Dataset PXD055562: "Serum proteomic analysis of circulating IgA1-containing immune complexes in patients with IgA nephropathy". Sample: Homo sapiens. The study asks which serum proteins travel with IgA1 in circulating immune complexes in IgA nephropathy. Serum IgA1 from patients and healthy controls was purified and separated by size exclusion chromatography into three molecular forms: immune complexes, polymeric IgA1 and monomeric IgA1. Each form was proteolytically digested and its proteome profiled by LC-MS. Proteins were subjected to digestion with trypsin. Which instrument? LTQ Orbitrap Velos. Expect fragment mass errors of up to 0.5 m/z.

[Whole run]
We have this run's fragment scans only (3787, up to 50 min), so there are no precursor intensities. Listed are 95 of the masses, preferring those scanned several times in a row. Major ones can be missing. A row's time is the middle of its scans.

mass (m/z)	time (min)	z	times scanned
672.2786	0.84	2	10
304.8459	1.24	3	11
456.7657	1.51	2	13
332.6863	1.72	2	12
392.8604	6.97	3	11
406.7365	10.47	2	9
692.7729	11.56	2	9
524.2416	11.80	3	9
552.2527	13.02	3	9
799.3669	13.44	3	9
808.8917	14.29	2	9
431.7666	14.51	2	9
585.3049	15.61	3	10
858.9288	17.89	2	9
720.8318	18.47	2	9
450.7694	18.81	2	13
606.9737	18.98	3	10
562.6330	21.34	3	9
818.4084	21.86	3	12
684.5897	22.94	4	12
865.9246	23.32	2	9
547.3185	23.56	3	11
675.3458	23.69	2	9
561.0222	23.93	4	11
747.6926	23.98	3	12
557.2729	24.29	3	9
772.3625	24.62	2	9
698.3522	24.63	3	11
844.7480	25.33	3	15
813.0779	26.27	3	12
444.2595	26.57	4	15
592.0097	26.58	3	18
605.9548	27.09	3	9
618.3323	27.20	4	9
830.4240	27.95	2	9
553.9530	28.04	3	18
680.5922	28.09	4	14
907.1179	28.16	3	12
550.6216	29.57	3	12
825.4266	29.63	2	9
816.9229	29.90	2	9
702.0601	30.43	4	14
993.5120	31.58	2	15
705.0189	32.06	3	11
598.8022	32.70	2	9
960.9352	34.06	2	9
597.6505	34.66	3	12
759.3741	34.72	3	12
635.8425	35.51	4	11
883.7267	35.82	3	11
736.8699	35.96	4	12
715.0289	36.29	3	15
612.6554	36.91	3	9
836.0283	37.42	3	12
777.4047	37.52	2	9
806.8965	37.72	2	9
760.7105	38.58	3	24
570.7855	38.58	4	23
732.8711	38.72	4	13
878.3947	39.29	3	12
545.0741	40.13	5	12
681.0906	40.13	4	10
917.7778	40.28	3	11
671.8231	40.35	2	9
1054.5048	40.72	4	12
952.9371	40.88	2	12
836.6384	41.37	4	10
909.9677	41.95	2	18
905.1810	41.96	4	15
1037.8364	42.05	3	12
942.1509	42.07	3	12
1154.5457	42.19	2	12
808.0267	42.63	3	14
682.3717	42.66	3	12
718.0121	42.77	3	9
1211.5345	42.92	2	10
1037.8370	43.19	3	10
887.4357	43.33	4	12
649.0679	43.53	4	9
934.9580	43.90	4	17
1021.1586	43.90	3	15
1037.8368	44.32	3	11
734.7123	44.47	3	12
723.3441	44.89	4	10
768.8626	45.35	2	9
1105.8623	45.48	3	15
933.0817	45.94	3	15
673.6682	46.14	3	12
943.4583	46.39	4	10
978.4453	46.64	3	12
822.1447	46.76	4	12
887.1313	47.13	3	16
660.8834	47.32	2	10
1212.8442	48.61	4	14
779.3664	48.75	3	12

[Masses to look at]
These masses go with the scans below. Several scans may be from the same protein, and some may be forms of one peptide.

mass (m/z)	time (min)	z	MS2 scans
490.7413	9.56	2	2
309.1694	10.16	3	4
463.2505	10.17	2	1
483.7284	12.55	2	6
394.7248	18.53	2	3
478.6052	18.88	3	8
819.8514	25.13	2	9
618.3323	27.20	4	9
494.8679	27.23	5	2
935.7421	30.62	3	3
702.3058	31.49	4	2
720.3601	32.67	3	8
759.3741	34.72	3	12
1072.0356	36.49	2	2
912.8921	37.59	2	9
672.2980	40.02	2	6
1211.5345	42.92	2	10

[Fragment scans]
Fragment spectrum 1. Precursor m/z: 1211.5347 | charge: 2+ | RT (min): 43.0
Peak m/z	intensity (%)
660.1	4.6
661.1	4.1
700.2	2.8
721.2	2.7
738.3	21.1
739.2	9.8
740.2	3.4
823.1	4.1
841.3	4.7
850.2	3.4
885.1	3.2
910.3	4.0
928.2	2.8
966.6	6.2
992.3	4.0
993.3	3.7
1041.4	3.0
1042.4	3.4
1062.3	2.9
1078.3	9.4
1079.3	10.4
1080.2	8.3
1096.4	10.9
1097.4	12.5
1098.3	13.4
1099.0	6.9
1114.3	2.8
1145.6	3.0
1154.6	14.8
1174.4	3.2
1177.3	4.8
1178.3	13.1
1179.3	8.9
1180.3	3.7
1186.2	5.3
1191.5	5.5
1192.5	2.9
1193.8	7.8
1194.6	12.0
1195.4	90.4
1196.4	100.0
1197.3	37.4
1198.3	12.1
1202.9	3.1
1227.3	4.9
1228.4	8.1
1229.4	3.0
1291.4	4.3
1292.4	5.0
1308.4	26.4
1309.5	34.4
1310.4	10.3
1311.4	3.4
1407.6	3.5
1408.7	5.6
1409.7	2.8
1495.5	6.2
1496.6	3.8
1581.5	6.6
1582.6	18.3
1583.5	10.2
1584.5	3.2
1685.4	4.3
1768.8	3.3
Likeliest peptide: DLCGCYSVSSVLPGCAEPWNHGK (confidence 90%)
Source protein: Immunoglobulin heavy constant alpha 1 (IGHA1, P01876)
Peak identities: 721.2 y6-NH3, 738.3 y6, 739.2 y6 isotope, 823.1 b8-H2O, 841.3 b8, 850.2 y7-NH3, 910.3 b9-H2O, 928.2 b9, 1041.4 y9, 1096.4 b11-H2O, 1097.4 y21++, 1098.3 y10, 1114.3 b11, 1177.3 y11-H2O, 1178.3 y11-NH3, 1179.3 y11-NH3 isotope, 1195.4 y11, 1227.3 b12, 1291.4 y12-NH3, 1308.4 y12, 1407.6 y13, 1581.5 y15

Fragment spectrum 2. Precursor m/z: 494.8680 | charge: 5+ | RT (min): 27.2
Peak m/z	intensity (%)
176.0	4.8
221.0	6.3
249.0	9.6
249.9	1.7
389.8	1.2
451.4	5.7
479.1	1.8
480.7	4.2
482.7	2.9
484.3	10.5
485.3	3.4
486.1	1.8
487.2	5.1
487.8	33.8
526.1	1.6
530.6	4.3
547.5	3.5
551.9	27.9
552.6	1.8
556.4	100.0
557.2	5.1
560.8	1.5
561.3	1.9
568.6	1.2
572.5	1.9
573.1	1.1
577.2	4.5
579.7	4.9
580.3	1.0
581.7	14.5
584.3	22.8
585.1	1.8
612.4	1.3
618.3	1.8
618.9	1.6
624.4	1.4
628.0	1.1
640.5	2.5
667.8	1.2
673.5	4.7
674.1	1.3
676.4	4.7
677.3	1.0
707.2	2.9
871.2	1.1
Likeliest peptide: FTCTVTHTDLPSPLKQTISRPK (confidence 99%)
Source protein: Immunoglobulin heavy constant mu (IGHM, P01871) (or a close relative)
Peak identities: 221.0 a2, 249.0 b2, 451.4 y12+++, 487.2 y4, 551.9 b5, 584.3 y10++, 640.5 y17+++, 673.5 y18+++, 676.4 y12++, 707.2 y19+++

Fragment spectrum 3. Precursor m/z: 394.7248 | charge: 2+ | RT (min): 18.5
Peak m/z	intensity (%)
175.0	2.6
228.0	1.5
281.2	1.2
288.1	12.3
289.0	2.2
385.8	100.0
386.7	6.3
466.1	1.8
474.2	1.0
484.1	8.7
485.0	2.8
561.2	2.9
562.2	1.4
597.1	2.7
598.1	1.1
Likeliest peptide: RATGEVR (confidence 35%); or NLSGKNR (confidence 10%)
Different peptides fit this precursor.
Source protein: N-acylglucosamine 2-epimerase (RENBP, P51606), if the peptide is right
Peak identities (first sequence): 175.0 y1, 385.8 prec-H2O++, 561.2 y5, 562.2 y5 isotope, 597.1 b6-NH3, 598.1 b6-NH3 isotope

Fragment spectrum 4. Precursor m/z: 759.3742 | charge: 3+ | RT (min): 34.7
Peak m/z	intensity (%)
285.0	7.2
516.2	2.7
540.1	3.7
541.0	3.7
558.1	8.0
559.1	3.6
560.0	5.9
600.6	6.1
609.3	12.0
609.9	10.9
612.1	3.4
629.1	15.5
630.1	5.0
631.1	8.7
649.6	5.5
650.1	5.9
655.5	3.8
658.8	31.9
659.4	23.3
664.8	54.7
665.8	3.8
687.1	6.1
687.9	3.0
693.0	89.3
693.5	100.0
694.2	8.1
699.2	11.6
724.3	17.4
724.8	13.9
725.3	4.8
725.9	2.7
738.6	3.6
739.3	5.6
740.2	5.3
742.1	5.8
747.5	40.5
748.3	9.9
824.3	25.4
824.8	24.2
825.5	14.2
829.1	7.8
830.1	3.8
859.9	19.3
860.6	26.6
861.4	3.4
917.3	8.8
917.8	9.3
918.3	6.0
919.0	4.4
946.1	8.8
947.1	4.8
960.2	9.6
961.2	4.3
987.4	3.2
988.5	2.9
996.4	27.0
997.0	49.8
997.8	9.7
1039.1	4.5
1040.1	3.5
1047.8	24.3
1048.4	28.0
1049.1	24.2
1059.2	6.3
Likeliest peptide: LAGKPTHINVSVVMAEADGTCY (confidence 99%)
Source protein: Immunoglobulin alpha-2 heavy chain (P0DOX2)
Peak identities: 558.1 y5, 559.1 y5 isotope, 560.0 b11++, 609.3 b12++, 629.1 y6, 630.1 y6 isotope, 631.1 b19+++, 658.8 b13++, 664.8 b20+++, 699.2 b21+++, 724.3 b14++, 824.3 b16++, 859.9 b17++, 917.8 b18++, 946.1 b19++, 960.2 y9, 961.2 y9 isotope, 996.4 b20++, 1048.4 b21++

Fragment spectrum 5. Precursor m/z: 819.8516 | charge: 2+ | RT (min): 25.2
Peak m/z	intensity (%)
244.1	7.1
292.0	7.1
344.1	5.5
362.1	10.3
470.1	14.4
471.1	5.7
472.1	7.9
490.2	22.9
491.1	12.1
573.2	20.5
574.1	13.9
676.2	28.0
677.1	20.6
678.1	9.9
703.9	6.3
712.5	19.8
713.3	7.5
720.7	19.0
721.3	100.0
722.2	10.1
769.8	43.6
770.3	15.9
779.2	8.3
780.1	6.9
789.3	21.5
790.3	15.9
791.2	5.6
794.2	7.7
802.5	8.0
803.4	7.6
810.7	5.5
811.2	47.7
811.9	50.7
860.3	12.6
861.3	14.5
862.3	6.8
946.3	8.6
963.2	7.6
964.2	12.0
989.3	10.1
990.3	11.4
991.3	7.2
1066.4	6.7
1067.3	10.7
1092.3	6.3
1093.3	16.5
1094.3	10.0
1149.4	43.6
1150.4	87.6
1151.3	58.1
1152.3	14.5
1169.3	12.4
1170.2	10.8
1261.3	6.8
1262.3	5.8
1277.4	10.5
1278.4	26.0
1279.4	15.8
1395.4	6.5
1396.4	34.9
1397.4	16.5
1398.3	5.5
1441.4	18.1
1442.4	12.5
Likeliest peptide: TPYQGCEALCCPEPK (confidence 99%)
Source protein: C4b-binding protein alpha chain (C4BPA, P04003)
Peak identities: 244.1 y2, 344.1 b3-H2O, 362.1 b3, 470.1 y4, 471.1 y4 isotope, 472.1 b4-H2O, 490.2 b4, 573.2 y5, 676.2 y6, 720.7 y13++, 769.8 y14++, 779.2 b7, 789.3 y7, 811.2 prec-H2O++, 860.3 y8, 946.3 b9-NH3, 963.2 b9, 989.3 y9, 1066.4 b10, 1092.3 y10, 1149.4 y11, 1169.3 b11, 1170.2 b11 isotope, 1277.4 y12, 1395.4 b13

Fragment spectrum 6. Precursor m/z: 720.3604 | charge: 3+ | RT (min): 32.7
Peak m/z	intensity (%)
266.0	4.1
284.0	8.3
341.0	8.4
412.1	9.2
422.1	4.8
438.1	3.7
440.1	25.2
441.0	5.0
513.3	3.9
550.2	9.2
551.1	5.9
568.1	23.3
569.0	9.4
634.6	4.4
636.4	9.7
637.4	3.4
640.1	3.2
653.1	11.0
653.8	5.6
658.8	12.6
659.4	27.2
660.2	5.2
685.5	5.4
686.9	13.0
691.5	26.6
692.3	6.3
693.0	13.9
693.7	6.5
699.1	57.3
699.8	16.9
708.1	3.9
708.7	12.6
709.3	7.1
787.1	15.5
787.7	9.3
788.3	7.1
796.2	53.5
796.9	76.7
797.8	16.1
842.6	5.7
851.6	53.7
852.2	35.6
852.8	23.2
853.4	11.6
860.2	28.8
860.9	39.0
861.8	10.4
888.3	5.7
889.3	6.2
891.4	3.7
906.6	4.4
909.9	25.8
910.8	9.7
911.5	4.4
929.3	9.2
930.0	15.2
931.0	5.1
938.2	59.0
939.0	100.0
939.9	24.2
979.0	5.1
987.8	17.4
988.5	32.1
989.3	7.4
Likeliest peptide: SPVGVQPILNEHTFCVGM[Oxidation]SK (confidence 99%)
Source protein: Haptoglobin-related protein (HPR, P00739)
Peak identities: 266.0 b3-H2O, 284.0 b3, 341.0 b4, 412.1 a5, 422.1 b5-H2O, 438.1 y4, 440.1 b5, 441.0 b5 isotope, 513.3 y9++, 550.2 b6-H2O, 568.1 b6, 569.0 b6 isotope, 634.6 y11++, 636.4 b12++, 640.1 y6, 686.9 b13++, 691.5 y12++ or y19+++, 787.1 y7, 796.2 y14++, 860.2 y15++, 888.3 y8, 891.4 b9, 909.9 y16++, 939.0 y17++, 987.8 y18++

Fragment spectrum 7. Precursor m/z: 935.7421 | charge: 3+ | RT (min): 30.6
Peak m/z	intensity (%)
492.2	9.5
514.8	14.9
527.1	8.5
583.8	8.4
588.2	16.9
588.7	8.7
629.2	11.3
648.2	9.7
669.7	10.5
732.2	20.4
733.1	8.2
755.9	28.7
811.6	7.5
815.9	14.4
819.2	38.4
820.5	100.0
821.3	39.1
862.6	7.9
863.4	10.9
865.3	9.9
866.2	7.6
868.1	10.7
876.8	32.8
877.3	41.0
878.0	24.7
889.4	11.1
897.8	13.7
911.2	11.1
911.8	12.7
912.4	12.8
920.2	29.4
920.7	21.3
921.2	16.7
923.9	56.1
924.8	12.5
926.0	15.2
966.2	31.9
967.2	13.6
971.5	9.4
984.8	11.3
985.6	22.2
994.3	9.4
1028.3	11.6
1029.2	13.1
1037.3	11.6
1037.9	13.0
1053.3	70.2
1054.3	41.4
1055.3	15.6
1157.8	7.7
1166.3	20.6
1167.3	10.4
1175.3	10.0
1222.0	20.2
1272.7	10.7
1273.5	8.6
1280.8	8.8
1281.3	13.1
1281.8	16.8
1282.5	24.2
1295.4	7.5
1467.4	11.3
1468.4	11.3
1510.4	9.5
Likeliest peptide: SRPANHCVYFYGDEISFSCHETSR (confidence 99%)
Source protein: C4b-binding protein alpha chain (C4BPA, P04003)
Peak identities: 492.2 y4, 514.8 b9++, 527.1 y9++, 583.8 y10++, 588.2 b10++, 629.2 y5, 669.7 b11++, 732.2 y6, 733.1 y6 isotope, 755.9 b13++, 815.9 y14++, 819.2 y7, 820.5 b14++, 865.3 b8, 877.3 b15++, 889.4 y15++, 920.2 b16++, 966.2 y8, 967.2 y8 isotope, 984.8 b17-H2O++, 994.3 b17++, 1028.3 b9, 1037.9 b18++, 1053.3 y9, 1054.3 y9 isotope, 1157.8 b20++, 1166.3 y10, 1167.3 y10 isotope, 1175.3 b10, 1222.0 b21++, 1272.7 b22++ or y22-H2O++, 1281.3 y22++, 1295.4 y11, 1467.4 y13, 1468.4 y13 isotope

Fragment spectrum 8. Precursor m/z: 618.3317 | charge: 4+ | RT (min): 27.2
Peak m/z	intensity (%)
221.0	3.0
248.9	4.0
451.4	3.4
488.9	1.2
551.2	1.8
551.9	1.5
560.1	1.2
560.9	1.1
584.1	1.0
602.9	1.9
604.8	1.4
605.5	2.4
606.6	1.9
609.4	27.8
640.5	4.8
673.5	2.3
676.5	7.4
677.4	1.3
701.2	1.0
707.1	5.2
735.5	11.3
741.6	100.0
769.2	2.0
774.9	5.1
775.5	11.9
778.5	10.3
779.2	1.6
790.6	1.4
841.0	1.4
The same neutral mass as scan 2, at another charge and at about the same time. Shared peaks include scan 2's b2, y12++, y12+++, y17+++, y18+++ and y19+++.
Likeliest peptide: FTCTVTHTDLPSPLKQTISRPK (confidence 99%)
Source protein: Immunoglobulin heavy constant mu (IGHM, P01871) (or a close relative)
Peak identities: 221.0 a2, 248.9 b2, 451.4 y12+++, 640.5 y17+++, 673.5 y18+++, 676.5 y12++, 707.1 y19+++, 735.5 y20-H2O+++, 741.6 y20+++, 775.5 b21+++

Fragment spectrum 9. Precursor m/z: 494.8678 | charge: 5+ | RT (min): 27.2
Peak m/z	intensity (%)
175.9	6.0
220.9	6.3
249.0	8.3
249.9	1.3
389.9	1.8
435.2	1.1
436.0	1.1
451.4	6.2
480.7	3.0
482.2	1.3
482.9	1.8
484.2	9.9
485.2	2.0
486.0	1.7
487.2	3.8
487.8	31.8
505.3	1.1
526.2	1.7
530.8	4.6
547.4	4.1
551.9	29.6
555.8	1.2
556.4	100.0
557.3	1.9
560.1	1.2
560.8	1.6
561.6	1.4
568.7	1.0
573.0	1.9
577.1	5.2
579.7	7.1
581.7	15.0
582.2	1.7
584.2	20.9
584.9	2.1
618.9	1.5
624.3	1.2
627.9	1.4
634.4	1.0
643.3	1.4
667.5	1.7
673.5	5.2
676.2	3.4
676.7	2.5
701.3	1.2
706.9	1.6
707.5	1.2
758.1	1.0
Same precursor as scan 2 and at about the same time. Recurring here: scan 2's b2, b5, y4, y10++, y12++, y12+++ and y18+++.
Likeliest peptide: FTCTVTHTDLPSPLKQTISRPK (confidence 99%)
Source protein: Immunoglobulin heavy constant mu (IGHM, P01871) (or a close relative)
Peak identities: 220.9 a2, 249.0 b2, 451.4 y12+++, 487.2 y4, 551.9 b5, 584.2 y10++, 673.5 y18+++, 676.2 y12++

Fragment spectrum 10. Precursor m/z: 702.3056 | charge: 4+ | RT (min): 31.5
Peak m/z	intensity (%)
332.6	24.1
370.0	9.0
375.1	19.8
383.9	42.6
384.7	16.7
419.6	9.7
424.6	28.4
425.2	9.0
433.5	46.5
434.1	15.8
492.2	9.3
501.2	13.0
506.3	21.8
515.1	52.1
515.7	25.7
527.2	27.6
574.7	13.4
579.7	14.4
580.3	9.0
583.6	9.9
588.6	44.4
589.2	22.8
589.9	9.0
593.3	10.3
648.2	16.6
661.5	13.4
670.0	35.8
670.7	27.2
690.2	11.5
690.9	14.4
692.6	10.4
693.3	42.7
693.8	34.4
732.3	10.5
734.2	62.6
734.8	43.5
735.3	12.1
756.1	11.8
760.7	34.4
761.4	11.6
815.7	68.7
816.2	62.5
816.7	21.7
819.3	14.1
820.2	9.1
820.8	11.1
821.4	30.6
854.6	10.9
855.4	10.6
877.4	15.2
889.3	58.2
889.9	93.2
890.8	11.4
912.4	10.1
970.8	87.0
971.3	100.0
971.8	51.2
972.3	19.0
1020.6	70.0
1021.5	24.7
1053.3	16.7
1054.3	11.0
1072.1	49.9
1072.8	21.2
Relative to scan 7, this peptide measures about 0.99 Da heavier. The peaks in common include scan 7's b14++, b15++, y4, y6, y7, y9, y14++ and y15++.
Likeliest peptide: SRPAN[Deamidated]HCVYFYGDEISFSCHETSR (confidence 85%)
Source protein: C4b-binding protein alpha chain (C4BPA, P04003)
Peak identities: 492.2 y4, 527.2 b5 or y9++, 732.3 y6, 734.2 y13++, 760.7 y19+++, 816.2 y14++, 819.3 y7, 820.2 y7 isotope, 820.8 b14++, 877.4 b15++, 889.3 y15++, 971.3 y16++, 1020.6 y17++, 1053.3 y9, 1054.3 y9 isotope, 1072.1 y18++

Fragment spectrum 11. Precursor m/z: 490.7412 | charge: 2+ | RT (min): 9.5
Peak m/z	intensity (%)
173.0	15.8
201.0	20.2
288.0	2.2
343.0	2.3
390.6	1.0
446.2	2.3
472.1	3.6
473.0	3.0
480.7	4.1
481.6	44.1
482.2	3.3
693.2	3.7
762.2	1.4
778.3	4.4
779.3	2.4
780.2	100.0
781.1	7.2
Likeliest peptide: TVSGTDCVAK (confidence 70%)
Source protein: Alpha-2-HS-glycoprotein (AHSG, P02765), if the peptide is right
Peak identities: 173.0 a2, 201.0 b2, 288.0 b3, 446.2 b5, 481.6 prec-H2O++, 693.2 y7, 762.2 y8-H2O, 780.2 y8, 781.1 y8 isotope

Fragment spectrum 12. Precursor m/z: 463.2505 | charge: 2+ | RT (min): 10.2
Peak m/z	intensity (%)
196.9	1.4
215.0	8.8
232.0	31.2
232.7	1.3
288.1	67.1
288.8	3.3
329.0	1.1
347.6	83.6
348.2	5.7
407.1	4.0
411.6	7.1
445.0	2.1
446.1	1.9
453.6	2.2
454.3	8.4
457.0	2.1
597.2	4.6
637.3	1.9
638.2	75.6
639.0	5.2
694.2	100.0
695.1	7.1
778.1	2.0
Likeliest peptide: CKPPPDIR (confidence 98%)
Source protein: C4b-binding protein alpha chain (C4BPA, P04003)
Peak identities: 215.0 b2-NH3, 232.0 b2, 288.1 y2, 329.0 b3, 347.6 y6++, 411.6 y7++, 454.3 prec-H2O++, 597.2 y5, 638.2 b6, 639.0 b6 isotope, 694.2 y6, 695.1 y6 isotope

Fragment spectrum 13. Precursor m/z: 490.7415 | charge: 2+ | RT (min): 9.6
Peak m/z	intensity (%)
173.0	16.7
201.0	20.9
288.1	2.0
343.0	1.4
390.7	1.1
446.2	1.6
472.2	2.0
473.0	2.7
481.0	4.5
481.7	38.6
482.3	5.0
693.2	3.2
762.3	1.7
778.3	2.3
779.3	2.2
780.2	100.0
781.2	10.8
Likeliest peptide: TVSGTDCVAK (confidence 70%)
Source protein: Alpha-2-HS-glycoprotein (AHSG, P02765), if the peptide is right
Peak identities: 173.0 a2, 201.0 b2, 288.1 b3, 446.2 b5, 481.7 prec-H2O++, 693.2 y7, 762.3 y8-H2O, 780.2 y8, 781.2 y8 isotope

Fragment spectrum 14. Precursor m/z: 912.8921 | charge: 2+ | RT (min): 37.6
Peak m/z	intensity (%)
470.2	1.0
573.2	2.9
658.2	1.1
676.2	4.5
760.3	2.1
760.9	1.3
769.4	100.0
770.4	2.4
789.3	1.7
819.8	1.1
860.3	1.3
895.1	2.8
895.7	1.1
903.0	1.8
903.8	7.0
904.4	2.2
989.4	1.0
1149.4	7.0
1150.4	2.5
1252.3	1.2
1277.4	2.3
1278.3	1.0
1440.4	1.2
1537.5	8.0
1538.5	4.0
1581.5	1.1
Against scan 5, the neutral mass is about 186.08 Da heavier. Shared peaks include that scan's y4, y5, y7, y12 and y14++. Moved by the same mass: that scan's b13 to 1581.5 (b14 here).
Likeliest peptide: WTPYQGCEALCCPEPK (confidence 99%)
Source protein: C4b-binding protein alpha chain (C4BPA, P04003)
Peak identities: 470.2 y4, 573.2 y5, 760.3 y14-H2O++, 769.4 y14++, 789.3 y7, 903.8 prec-H2O++, 1277.4 y12, 1278.3 y12 isotope, 1537.5 y14, 1538.5 y14 isotope, 1581.5 b14

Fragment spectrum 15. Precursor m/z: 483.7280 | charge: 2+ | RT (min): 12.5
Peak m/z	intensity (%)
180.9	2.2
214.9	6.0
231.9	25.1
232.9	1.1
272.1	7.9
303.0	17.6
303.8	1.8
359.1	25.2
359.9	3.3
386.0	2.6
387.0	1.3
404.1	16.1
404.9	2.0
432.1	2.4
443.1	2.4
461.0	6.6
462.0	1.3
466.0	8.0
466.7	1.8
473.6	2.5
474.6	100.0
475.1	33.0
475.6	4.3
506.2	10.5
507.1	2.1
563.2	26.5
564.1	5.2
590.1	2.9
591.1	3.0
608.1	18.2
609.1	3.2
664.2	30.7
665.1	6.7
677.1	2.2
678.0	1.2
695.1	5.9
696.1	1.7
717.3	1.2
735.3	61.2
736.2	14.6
Likeliest peptide: CQATGFSPR (confidence 99%)
Source protein: Immunoglobulin heavy constant mu (IGHM, P01871) (or a close relative)
Peak identities: 214.9 b2-NH3, 231.9 b2, 272.1 y2, 303.0 b3, 359.1 y3, 359.9 y3 isotope, 386.0 b4-H2O, 404.1 b4, 404.9 b4 isotope, 432.1 y8++, 443.1 b5-H2O, 461.0 b5, 462.0 b5 isotope, 474.6 prec-H2O++, 506.2 y4, 507.1 y4 isotope, 563.2 y5, 564.1 y5 isotope, 590.1 b6-H2O, 591.1 b6-NH3, 608.1 b6, 609.1 b6 isotope, 664.2 y6, 665.1 y6 isotope, 677.1 b7-H2O, 678.0 b7-H2O isotope, 695.1 b7, 696.1 b7 isotope, 717.3 y7-H2O, 735.3 y7, 736.2 y7 isotope

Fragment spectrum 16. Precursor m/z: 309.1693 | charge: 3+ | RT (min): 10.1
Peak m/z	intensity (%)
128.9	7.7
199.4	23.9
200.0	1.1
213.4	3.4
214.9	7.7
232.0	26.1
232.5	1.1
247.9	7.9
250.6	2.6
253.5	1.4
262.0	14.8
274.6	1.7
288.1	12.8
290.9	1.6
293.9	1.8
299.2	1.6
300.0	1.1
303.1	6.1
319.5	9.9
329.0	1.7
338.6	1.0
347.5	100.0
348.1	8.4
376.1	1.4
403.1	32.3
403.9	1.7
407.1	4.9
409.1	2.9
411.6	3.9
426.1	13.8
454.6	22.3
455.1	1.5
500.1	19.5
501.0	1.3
The same neutral mass as scan 12, in a different charge state and at about the same time. Recurring here: that scan's b2, y2, y6++ and y7++.
Likeliest peptide: CKPPPDIR (confidence 99%)
Source protein: C4b-binding protein alpha chain (C4BPA, P04003)
Peak identities: 213.4 b4++, 214.9 b2-NH3, 232.0 b2, 250.6 y4++, 262.0 b5++, 288.1 y2, 303.1 prec-H2O+++, 319.5 b6++, 347.5 y6++, 403.1 y3, 409.1 b4-NH3, 411.6 y7++, 426.1 b4, 500.1 y4, 501.0 y4 isotope

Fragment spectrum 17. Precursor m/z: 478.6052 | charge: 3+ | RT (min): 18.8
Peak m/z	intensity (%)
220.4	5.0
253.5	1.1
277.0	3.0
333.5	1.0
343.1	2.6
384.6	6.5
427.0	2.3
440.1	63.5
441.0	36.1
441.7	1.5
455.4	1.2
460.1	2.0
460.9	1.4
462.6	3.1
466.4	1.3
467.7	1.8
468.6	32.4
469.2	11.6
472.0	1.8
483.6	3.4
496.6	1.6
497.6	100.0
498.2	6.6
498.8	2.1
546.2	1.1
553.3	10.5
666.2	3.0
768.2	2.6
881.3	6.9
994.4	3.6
Likeliest peptide: DSHGRVAIVVGAPR (confidence 25%)
Source protein: Integrin alpha-IIb (ITGA2B, P08514), if the peptide is right
Peak identities: 277.0 b5++, 343.1 y3, 440.1 y13+++, 468.6 b9++, 553.3 b5, 881.3 y9

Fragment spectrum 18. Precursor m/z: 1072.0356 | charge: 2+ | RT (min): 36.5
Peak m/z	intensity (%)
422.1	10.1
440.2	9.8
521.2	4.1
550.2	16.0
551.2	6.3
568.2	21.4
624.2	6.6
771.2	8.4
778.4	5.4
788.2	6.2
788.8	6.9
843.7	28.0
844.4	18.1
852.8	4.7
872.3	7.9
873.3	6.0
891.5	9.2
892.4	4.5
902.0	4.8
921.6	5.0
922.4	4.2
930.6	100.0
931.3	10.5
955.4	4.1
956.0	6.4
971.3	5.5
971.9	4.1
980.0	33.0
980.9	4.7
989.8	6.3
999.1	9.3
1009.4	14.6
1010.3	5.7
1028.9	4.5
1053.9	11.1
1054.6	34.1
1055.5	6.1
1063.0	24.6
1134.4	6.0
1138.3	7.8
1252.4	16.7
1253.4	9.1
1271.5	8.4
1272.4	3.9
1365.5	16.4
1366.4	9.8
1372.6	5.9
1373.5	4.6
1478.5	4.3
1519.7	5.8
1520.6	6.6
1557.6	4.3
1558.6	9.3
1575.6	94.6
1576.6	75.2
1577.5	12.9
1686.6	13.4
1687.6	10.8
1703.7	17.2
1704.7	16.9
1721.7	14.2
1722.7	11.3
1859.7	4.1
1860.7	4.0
Relative to scan 6, the neutral mass is about 16.00 Da lighter. The peaks in common include scan 6's b5, b6 and b9. Moved by the same mass, divided by the ion's charge: scan 6's y6 to 624.2, y7 to 771.2, y8 to 872.3, y14++ to 788.2, y16++ to 902.0.
Likeliest peptide: SPVGVQPILNEHTFCVGMSK (confidence 99%)
Source protein: Haptoglobin-related protein (HPR, P00739)
Peak identities: 422.1 y4 or b5-H2O, 440.2 b5, 521.2 y5, 550.2 b6-H2O, 568.2 b6, 624.2 y6, 771.2 y7, 778.4 b8, 788.2 y14++, 872.3 y8, 891.5 b9, 892.4 b9 isotope, 902.0 y16++, 930.6 y17++, 955.4 b18++, 980.0 y18++, 999.1 b19++, 1009.4 y9, 1010.3 y9 isotope, 1028.9 y19++, 1063.0 prec-H2O++, 1134.4 b11, 1138.3 y10, 1252.4 y11, 1253.4 y11 isotope, 1271.5 b12, 1272.4 b12 isotope, 1365.5 y12, 1366.4 y12 isotope, 1372.6 b13, 1373.5 b13 isotope, 1478.5 y13, 1519.7 b14, 1520.6 b14 isotope, 1557.6 y14-H2O, 1558.6 y14-NH3, 1575.6 y14, 1576.6 y14 isotope, 1686.6 y15-NH3, 1687.6 y15-NH3 isotope, 1703.7 y15, 1721.7 b16, 1722.7 b16 isotope, 1859.7 y17, 1860.7 y17 isotope

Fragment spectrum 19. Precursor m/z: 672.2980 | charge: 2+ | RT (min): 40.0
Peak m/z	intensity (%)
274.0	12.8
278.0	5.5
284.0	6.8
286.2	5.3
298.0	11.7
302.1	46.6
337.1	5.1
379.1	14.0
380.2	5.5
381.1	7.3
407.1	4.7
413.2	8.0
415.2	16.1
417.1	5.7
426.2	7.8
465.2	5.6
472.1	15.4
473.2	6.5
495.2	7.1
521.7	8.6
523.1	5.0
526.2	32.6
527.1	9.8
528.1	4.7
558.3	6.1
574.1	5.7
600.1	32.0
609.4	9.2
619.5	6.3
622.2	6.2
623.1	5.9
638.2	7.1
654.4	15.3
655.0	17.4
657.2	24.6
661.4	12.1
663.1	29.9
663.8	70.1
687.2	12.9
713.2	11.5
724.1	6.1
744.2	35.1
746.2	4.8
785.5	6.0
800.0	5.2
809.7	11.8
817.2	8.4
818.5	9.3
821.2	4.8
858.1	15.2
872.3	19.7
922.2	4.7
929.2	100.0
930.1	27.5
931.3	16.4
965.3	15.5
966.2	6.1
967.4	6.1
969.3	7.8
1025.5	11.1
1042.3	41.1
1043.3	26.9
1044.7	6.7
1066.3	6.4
Likeliest peptide: DWLGQSMFTCR (confidence 99%)
Source protein: Immunoglobulin heavy constant mu (IGHM, P01871)
Peak identities: 274.0 a2, 278.0 y2, 284.0 b2-H2O, 302.1 b2, 379.1 y3, 415.2 b3, 465.2 y8++, 472.1 b4, 473.2 b4 isotope, 521.7 y9++, 526.2 y4, 527.1 y4 isotope, 600.1 b5, 657.2 y5, 663.1 prec-H2O++, 687.2 b6, 744.2 y6, 872.3 y7, 929.2 y8, 930.1 y8 isotope, 965.3 b8, 966.2 b8 isotope, 1042.3 y9, 1043.3 y9 isotope, 1066.3 b9

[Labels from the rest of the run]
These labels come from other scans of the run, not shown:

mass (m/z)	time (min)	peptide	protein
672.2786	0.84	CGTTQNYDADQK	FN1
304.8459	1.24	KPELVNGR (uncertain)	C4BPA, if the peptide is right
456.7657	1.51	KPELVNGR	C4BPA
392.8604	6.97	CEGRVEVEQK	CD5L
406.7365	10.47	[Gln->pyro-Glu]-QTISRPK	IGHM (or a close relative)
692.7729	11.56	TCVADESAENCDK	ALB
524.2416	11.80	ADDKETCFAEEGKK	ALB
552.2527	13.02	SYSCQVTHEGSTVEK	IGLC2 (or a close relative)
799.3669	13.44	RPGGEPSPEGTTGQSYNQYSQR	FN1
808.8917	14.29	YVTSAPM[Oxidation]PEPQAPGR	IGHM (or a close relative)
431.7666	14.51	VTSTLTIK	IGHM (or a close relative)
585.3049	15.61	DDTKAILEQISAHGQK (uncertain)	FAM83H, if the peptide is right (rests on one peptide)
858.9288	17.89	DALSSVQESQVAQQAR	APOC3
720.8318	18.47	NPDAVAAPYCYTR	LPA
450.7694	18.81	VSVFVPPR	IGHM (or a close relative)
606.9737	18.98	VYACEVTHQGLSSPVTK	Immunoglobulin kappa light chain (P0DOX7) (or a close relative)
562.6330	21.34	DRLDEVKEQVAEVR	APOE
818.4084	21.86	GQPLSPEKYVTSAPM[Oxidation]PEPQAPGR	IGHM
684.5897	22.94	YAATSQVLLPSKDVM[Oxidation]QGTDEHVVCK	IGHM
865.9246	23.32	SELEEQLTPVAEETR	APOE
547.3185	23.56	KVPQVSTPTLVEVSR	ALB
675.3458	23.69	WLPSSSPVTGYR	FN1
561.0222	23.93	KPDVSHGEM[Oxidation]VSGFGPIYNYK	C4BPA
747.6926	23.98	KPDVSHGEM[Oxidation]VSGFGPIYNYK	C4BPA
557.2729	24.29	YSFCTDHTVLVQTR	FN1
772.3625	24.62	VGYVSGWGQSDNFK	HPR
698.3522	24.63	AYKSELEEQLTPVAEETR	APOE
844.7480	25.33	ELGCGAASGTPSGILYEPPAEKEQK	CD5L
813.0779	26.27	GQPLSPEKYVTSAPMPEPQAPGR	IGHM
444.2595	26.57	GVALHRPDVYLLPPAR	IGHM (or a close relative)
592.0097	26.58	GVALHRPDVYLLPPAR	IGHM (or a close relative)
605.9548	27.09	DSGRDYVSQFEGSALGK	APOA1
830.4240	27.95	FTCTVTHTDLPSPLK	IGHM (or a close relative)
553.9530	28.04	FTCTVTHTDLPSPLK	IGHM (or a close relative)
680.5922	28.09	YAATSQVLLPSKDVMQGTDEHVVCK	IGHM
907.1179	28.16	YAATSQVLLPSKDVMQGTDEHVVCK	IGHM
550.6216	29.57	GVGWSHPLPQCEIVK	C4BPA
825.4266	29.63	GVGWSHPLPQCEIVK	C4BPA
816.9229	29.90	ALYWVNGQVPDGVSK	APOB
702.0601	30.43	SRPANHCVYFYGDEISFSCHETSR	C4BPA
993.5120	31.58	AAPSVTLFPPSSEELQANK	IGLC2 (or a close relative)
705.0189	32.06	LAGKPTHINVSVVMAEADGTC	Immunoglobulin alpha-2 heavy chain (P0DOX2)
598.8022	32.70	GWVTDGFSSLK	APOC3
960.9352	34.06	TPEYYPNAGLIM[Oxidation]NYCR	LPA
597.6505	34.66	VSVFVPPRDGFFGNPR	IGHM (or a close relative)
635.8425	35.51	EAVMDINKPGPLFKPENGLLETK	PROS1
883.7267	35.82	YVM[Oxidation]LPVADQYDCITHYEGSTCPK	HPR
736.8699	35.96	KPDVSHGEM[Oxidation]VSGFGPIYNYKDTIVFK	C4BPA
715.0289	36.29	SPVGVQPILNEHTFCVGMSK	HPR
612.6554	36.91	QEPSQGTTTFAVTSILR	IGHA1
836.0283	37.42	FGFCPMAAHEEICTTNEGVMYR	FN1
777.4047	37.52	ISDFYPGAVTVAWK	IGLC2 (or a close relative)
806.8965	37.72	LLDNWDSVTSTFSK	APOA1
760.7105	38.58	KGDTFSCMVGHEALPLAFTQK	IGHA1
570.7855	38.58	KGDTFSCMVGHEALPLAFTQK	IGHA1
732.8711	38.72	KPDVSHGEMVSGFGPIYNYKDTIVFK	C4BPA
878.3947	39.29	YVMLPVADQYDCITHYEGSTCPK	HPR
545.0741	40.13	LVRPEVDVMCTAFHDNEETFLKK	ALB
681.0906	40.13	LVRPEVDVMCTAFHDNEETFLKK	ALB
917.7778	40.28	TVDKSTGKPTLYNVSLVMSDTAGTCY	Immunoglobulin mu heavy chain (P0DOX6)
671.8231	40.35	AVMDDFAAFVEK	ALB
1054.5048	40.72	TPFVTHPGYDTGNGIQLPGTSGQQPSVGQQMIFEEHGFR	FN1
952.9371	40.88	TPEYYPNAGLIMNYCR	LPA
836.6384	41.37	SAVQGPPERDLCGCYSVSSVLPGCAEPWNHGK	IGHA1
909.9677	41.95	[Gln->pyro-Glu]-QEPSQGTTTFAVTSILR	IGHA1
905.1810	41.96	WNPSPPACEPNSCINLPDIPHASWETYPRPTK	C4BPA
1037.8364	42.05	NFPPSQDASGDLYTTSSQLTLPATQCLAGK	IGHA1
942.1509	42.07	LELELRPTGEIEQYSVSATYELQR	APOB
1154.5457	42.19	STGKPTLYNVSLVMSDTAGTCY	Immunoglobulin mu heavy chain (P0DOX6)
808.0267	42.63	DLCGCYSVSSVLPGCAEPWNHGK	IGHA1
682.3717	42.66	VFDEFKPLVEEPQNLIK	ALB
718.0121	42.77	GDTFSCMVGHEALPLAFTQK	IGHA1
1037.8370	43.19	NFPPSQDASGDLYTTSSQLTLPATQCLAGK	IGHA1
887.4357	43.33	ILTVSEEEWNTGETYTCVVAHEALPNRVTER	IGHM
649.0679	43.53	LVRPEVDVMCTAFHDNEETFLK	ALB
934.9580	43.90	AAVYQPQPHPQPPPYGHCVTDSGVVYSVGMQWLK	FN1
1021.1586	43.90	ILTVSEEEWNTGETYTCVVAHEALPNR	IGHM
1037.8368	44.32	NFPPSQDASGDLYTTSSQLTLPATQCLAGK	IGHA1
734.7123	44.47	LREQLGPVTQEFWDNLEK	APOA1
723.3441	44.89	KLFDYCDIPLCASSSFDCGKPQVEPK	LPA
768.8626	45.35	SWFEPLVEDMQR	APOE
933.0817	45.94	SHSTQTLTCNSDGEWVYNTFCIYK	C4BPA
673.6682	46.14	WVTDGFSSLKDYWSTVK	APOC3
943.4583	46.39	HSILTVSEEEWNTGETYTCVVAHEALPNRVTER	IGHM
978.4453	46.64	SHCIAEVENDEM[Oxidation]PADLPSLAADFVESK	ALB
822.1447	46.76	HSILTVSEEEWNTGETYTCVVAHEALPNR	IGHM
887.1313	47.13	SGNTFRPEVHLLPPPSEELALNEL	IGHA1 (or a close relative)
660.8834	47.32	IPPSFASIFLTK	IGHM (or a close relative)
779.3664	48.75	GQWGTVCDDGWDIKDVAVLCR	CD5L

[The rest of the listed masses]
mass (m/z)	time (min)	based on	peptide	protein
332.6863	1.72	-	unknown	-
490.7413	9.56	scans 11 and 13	TVSGTDCVAK (uncertain)	AHSG, if the peptide is right
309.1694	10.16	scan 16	CKPPPDIR	C4BPA
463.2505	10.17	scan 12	CKPPPDIR	C4BPA
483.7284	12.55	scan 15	CQATGFSPR	IGHM (or a close relative)
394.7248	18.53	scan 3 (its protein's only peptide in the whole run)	RATGEVR (only a guess)	RENBP, if the peptide is right (rests on one peptide)
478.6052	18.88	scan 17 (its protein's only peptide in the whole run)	DSHGRVAIVVGAPR (only a guess)	ITGA2B, if the peptide is right (rests on one peptide)
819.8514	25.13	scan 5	TPYQGCEALCCPEPK	C4BPA
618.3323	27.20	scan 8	FTCTVTHTDLPSPLKQTISRPK	IGHM (or a close relative)
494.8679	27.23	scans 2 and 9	FTCTVTHTDLPSPLKQTISRPK	IGHM (or a close relative)
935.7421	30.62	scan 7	SRPANHCVYFYGDEISFSCHETSR	C4BPA
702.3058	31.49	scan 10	SRPAN[Deamidated]HCVYFYGDEISFSCHETSR	C4BPA
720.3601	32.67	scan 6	SPVGVQPILNEHTFCVGM[Oxidation]SK	HPR
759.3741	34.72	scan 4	LAGKPTHINVSVVMAEADGTCY	Immunoglobulin alpha-2 heavy chain (P0DOX2)
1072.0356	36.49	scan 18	SPVGVQPILNEHTFCVGMSK	HPR
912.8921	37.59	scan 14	WTPYQGCEALCCPEPK	C4BPA
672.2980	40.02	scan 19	DWLGQSMFTCR	IGHM
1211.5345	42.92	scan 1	DLCGCYSVSSVLPGCAEPWNHGK	IGHA1
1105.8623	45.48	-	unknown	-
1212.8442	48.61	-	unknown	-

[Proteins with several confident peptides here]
- Scans 2, 8, 9, 15 and 19: 3 peptides of Immunoglobulin heavy constant mu (IGHM, P01871). These scans cover residues 134-142, 188-198 and 301-322 of its 474 residues. 2 of the peptides could also come from a close relative.
- Scans 5, 7, 10, 12, 14 and 16: 4 peptides of C4b-binding protein alpha chain (C4BPA, P04003). These scans cover residues 175-182, 354-369 and 381-404 of its 597 residues.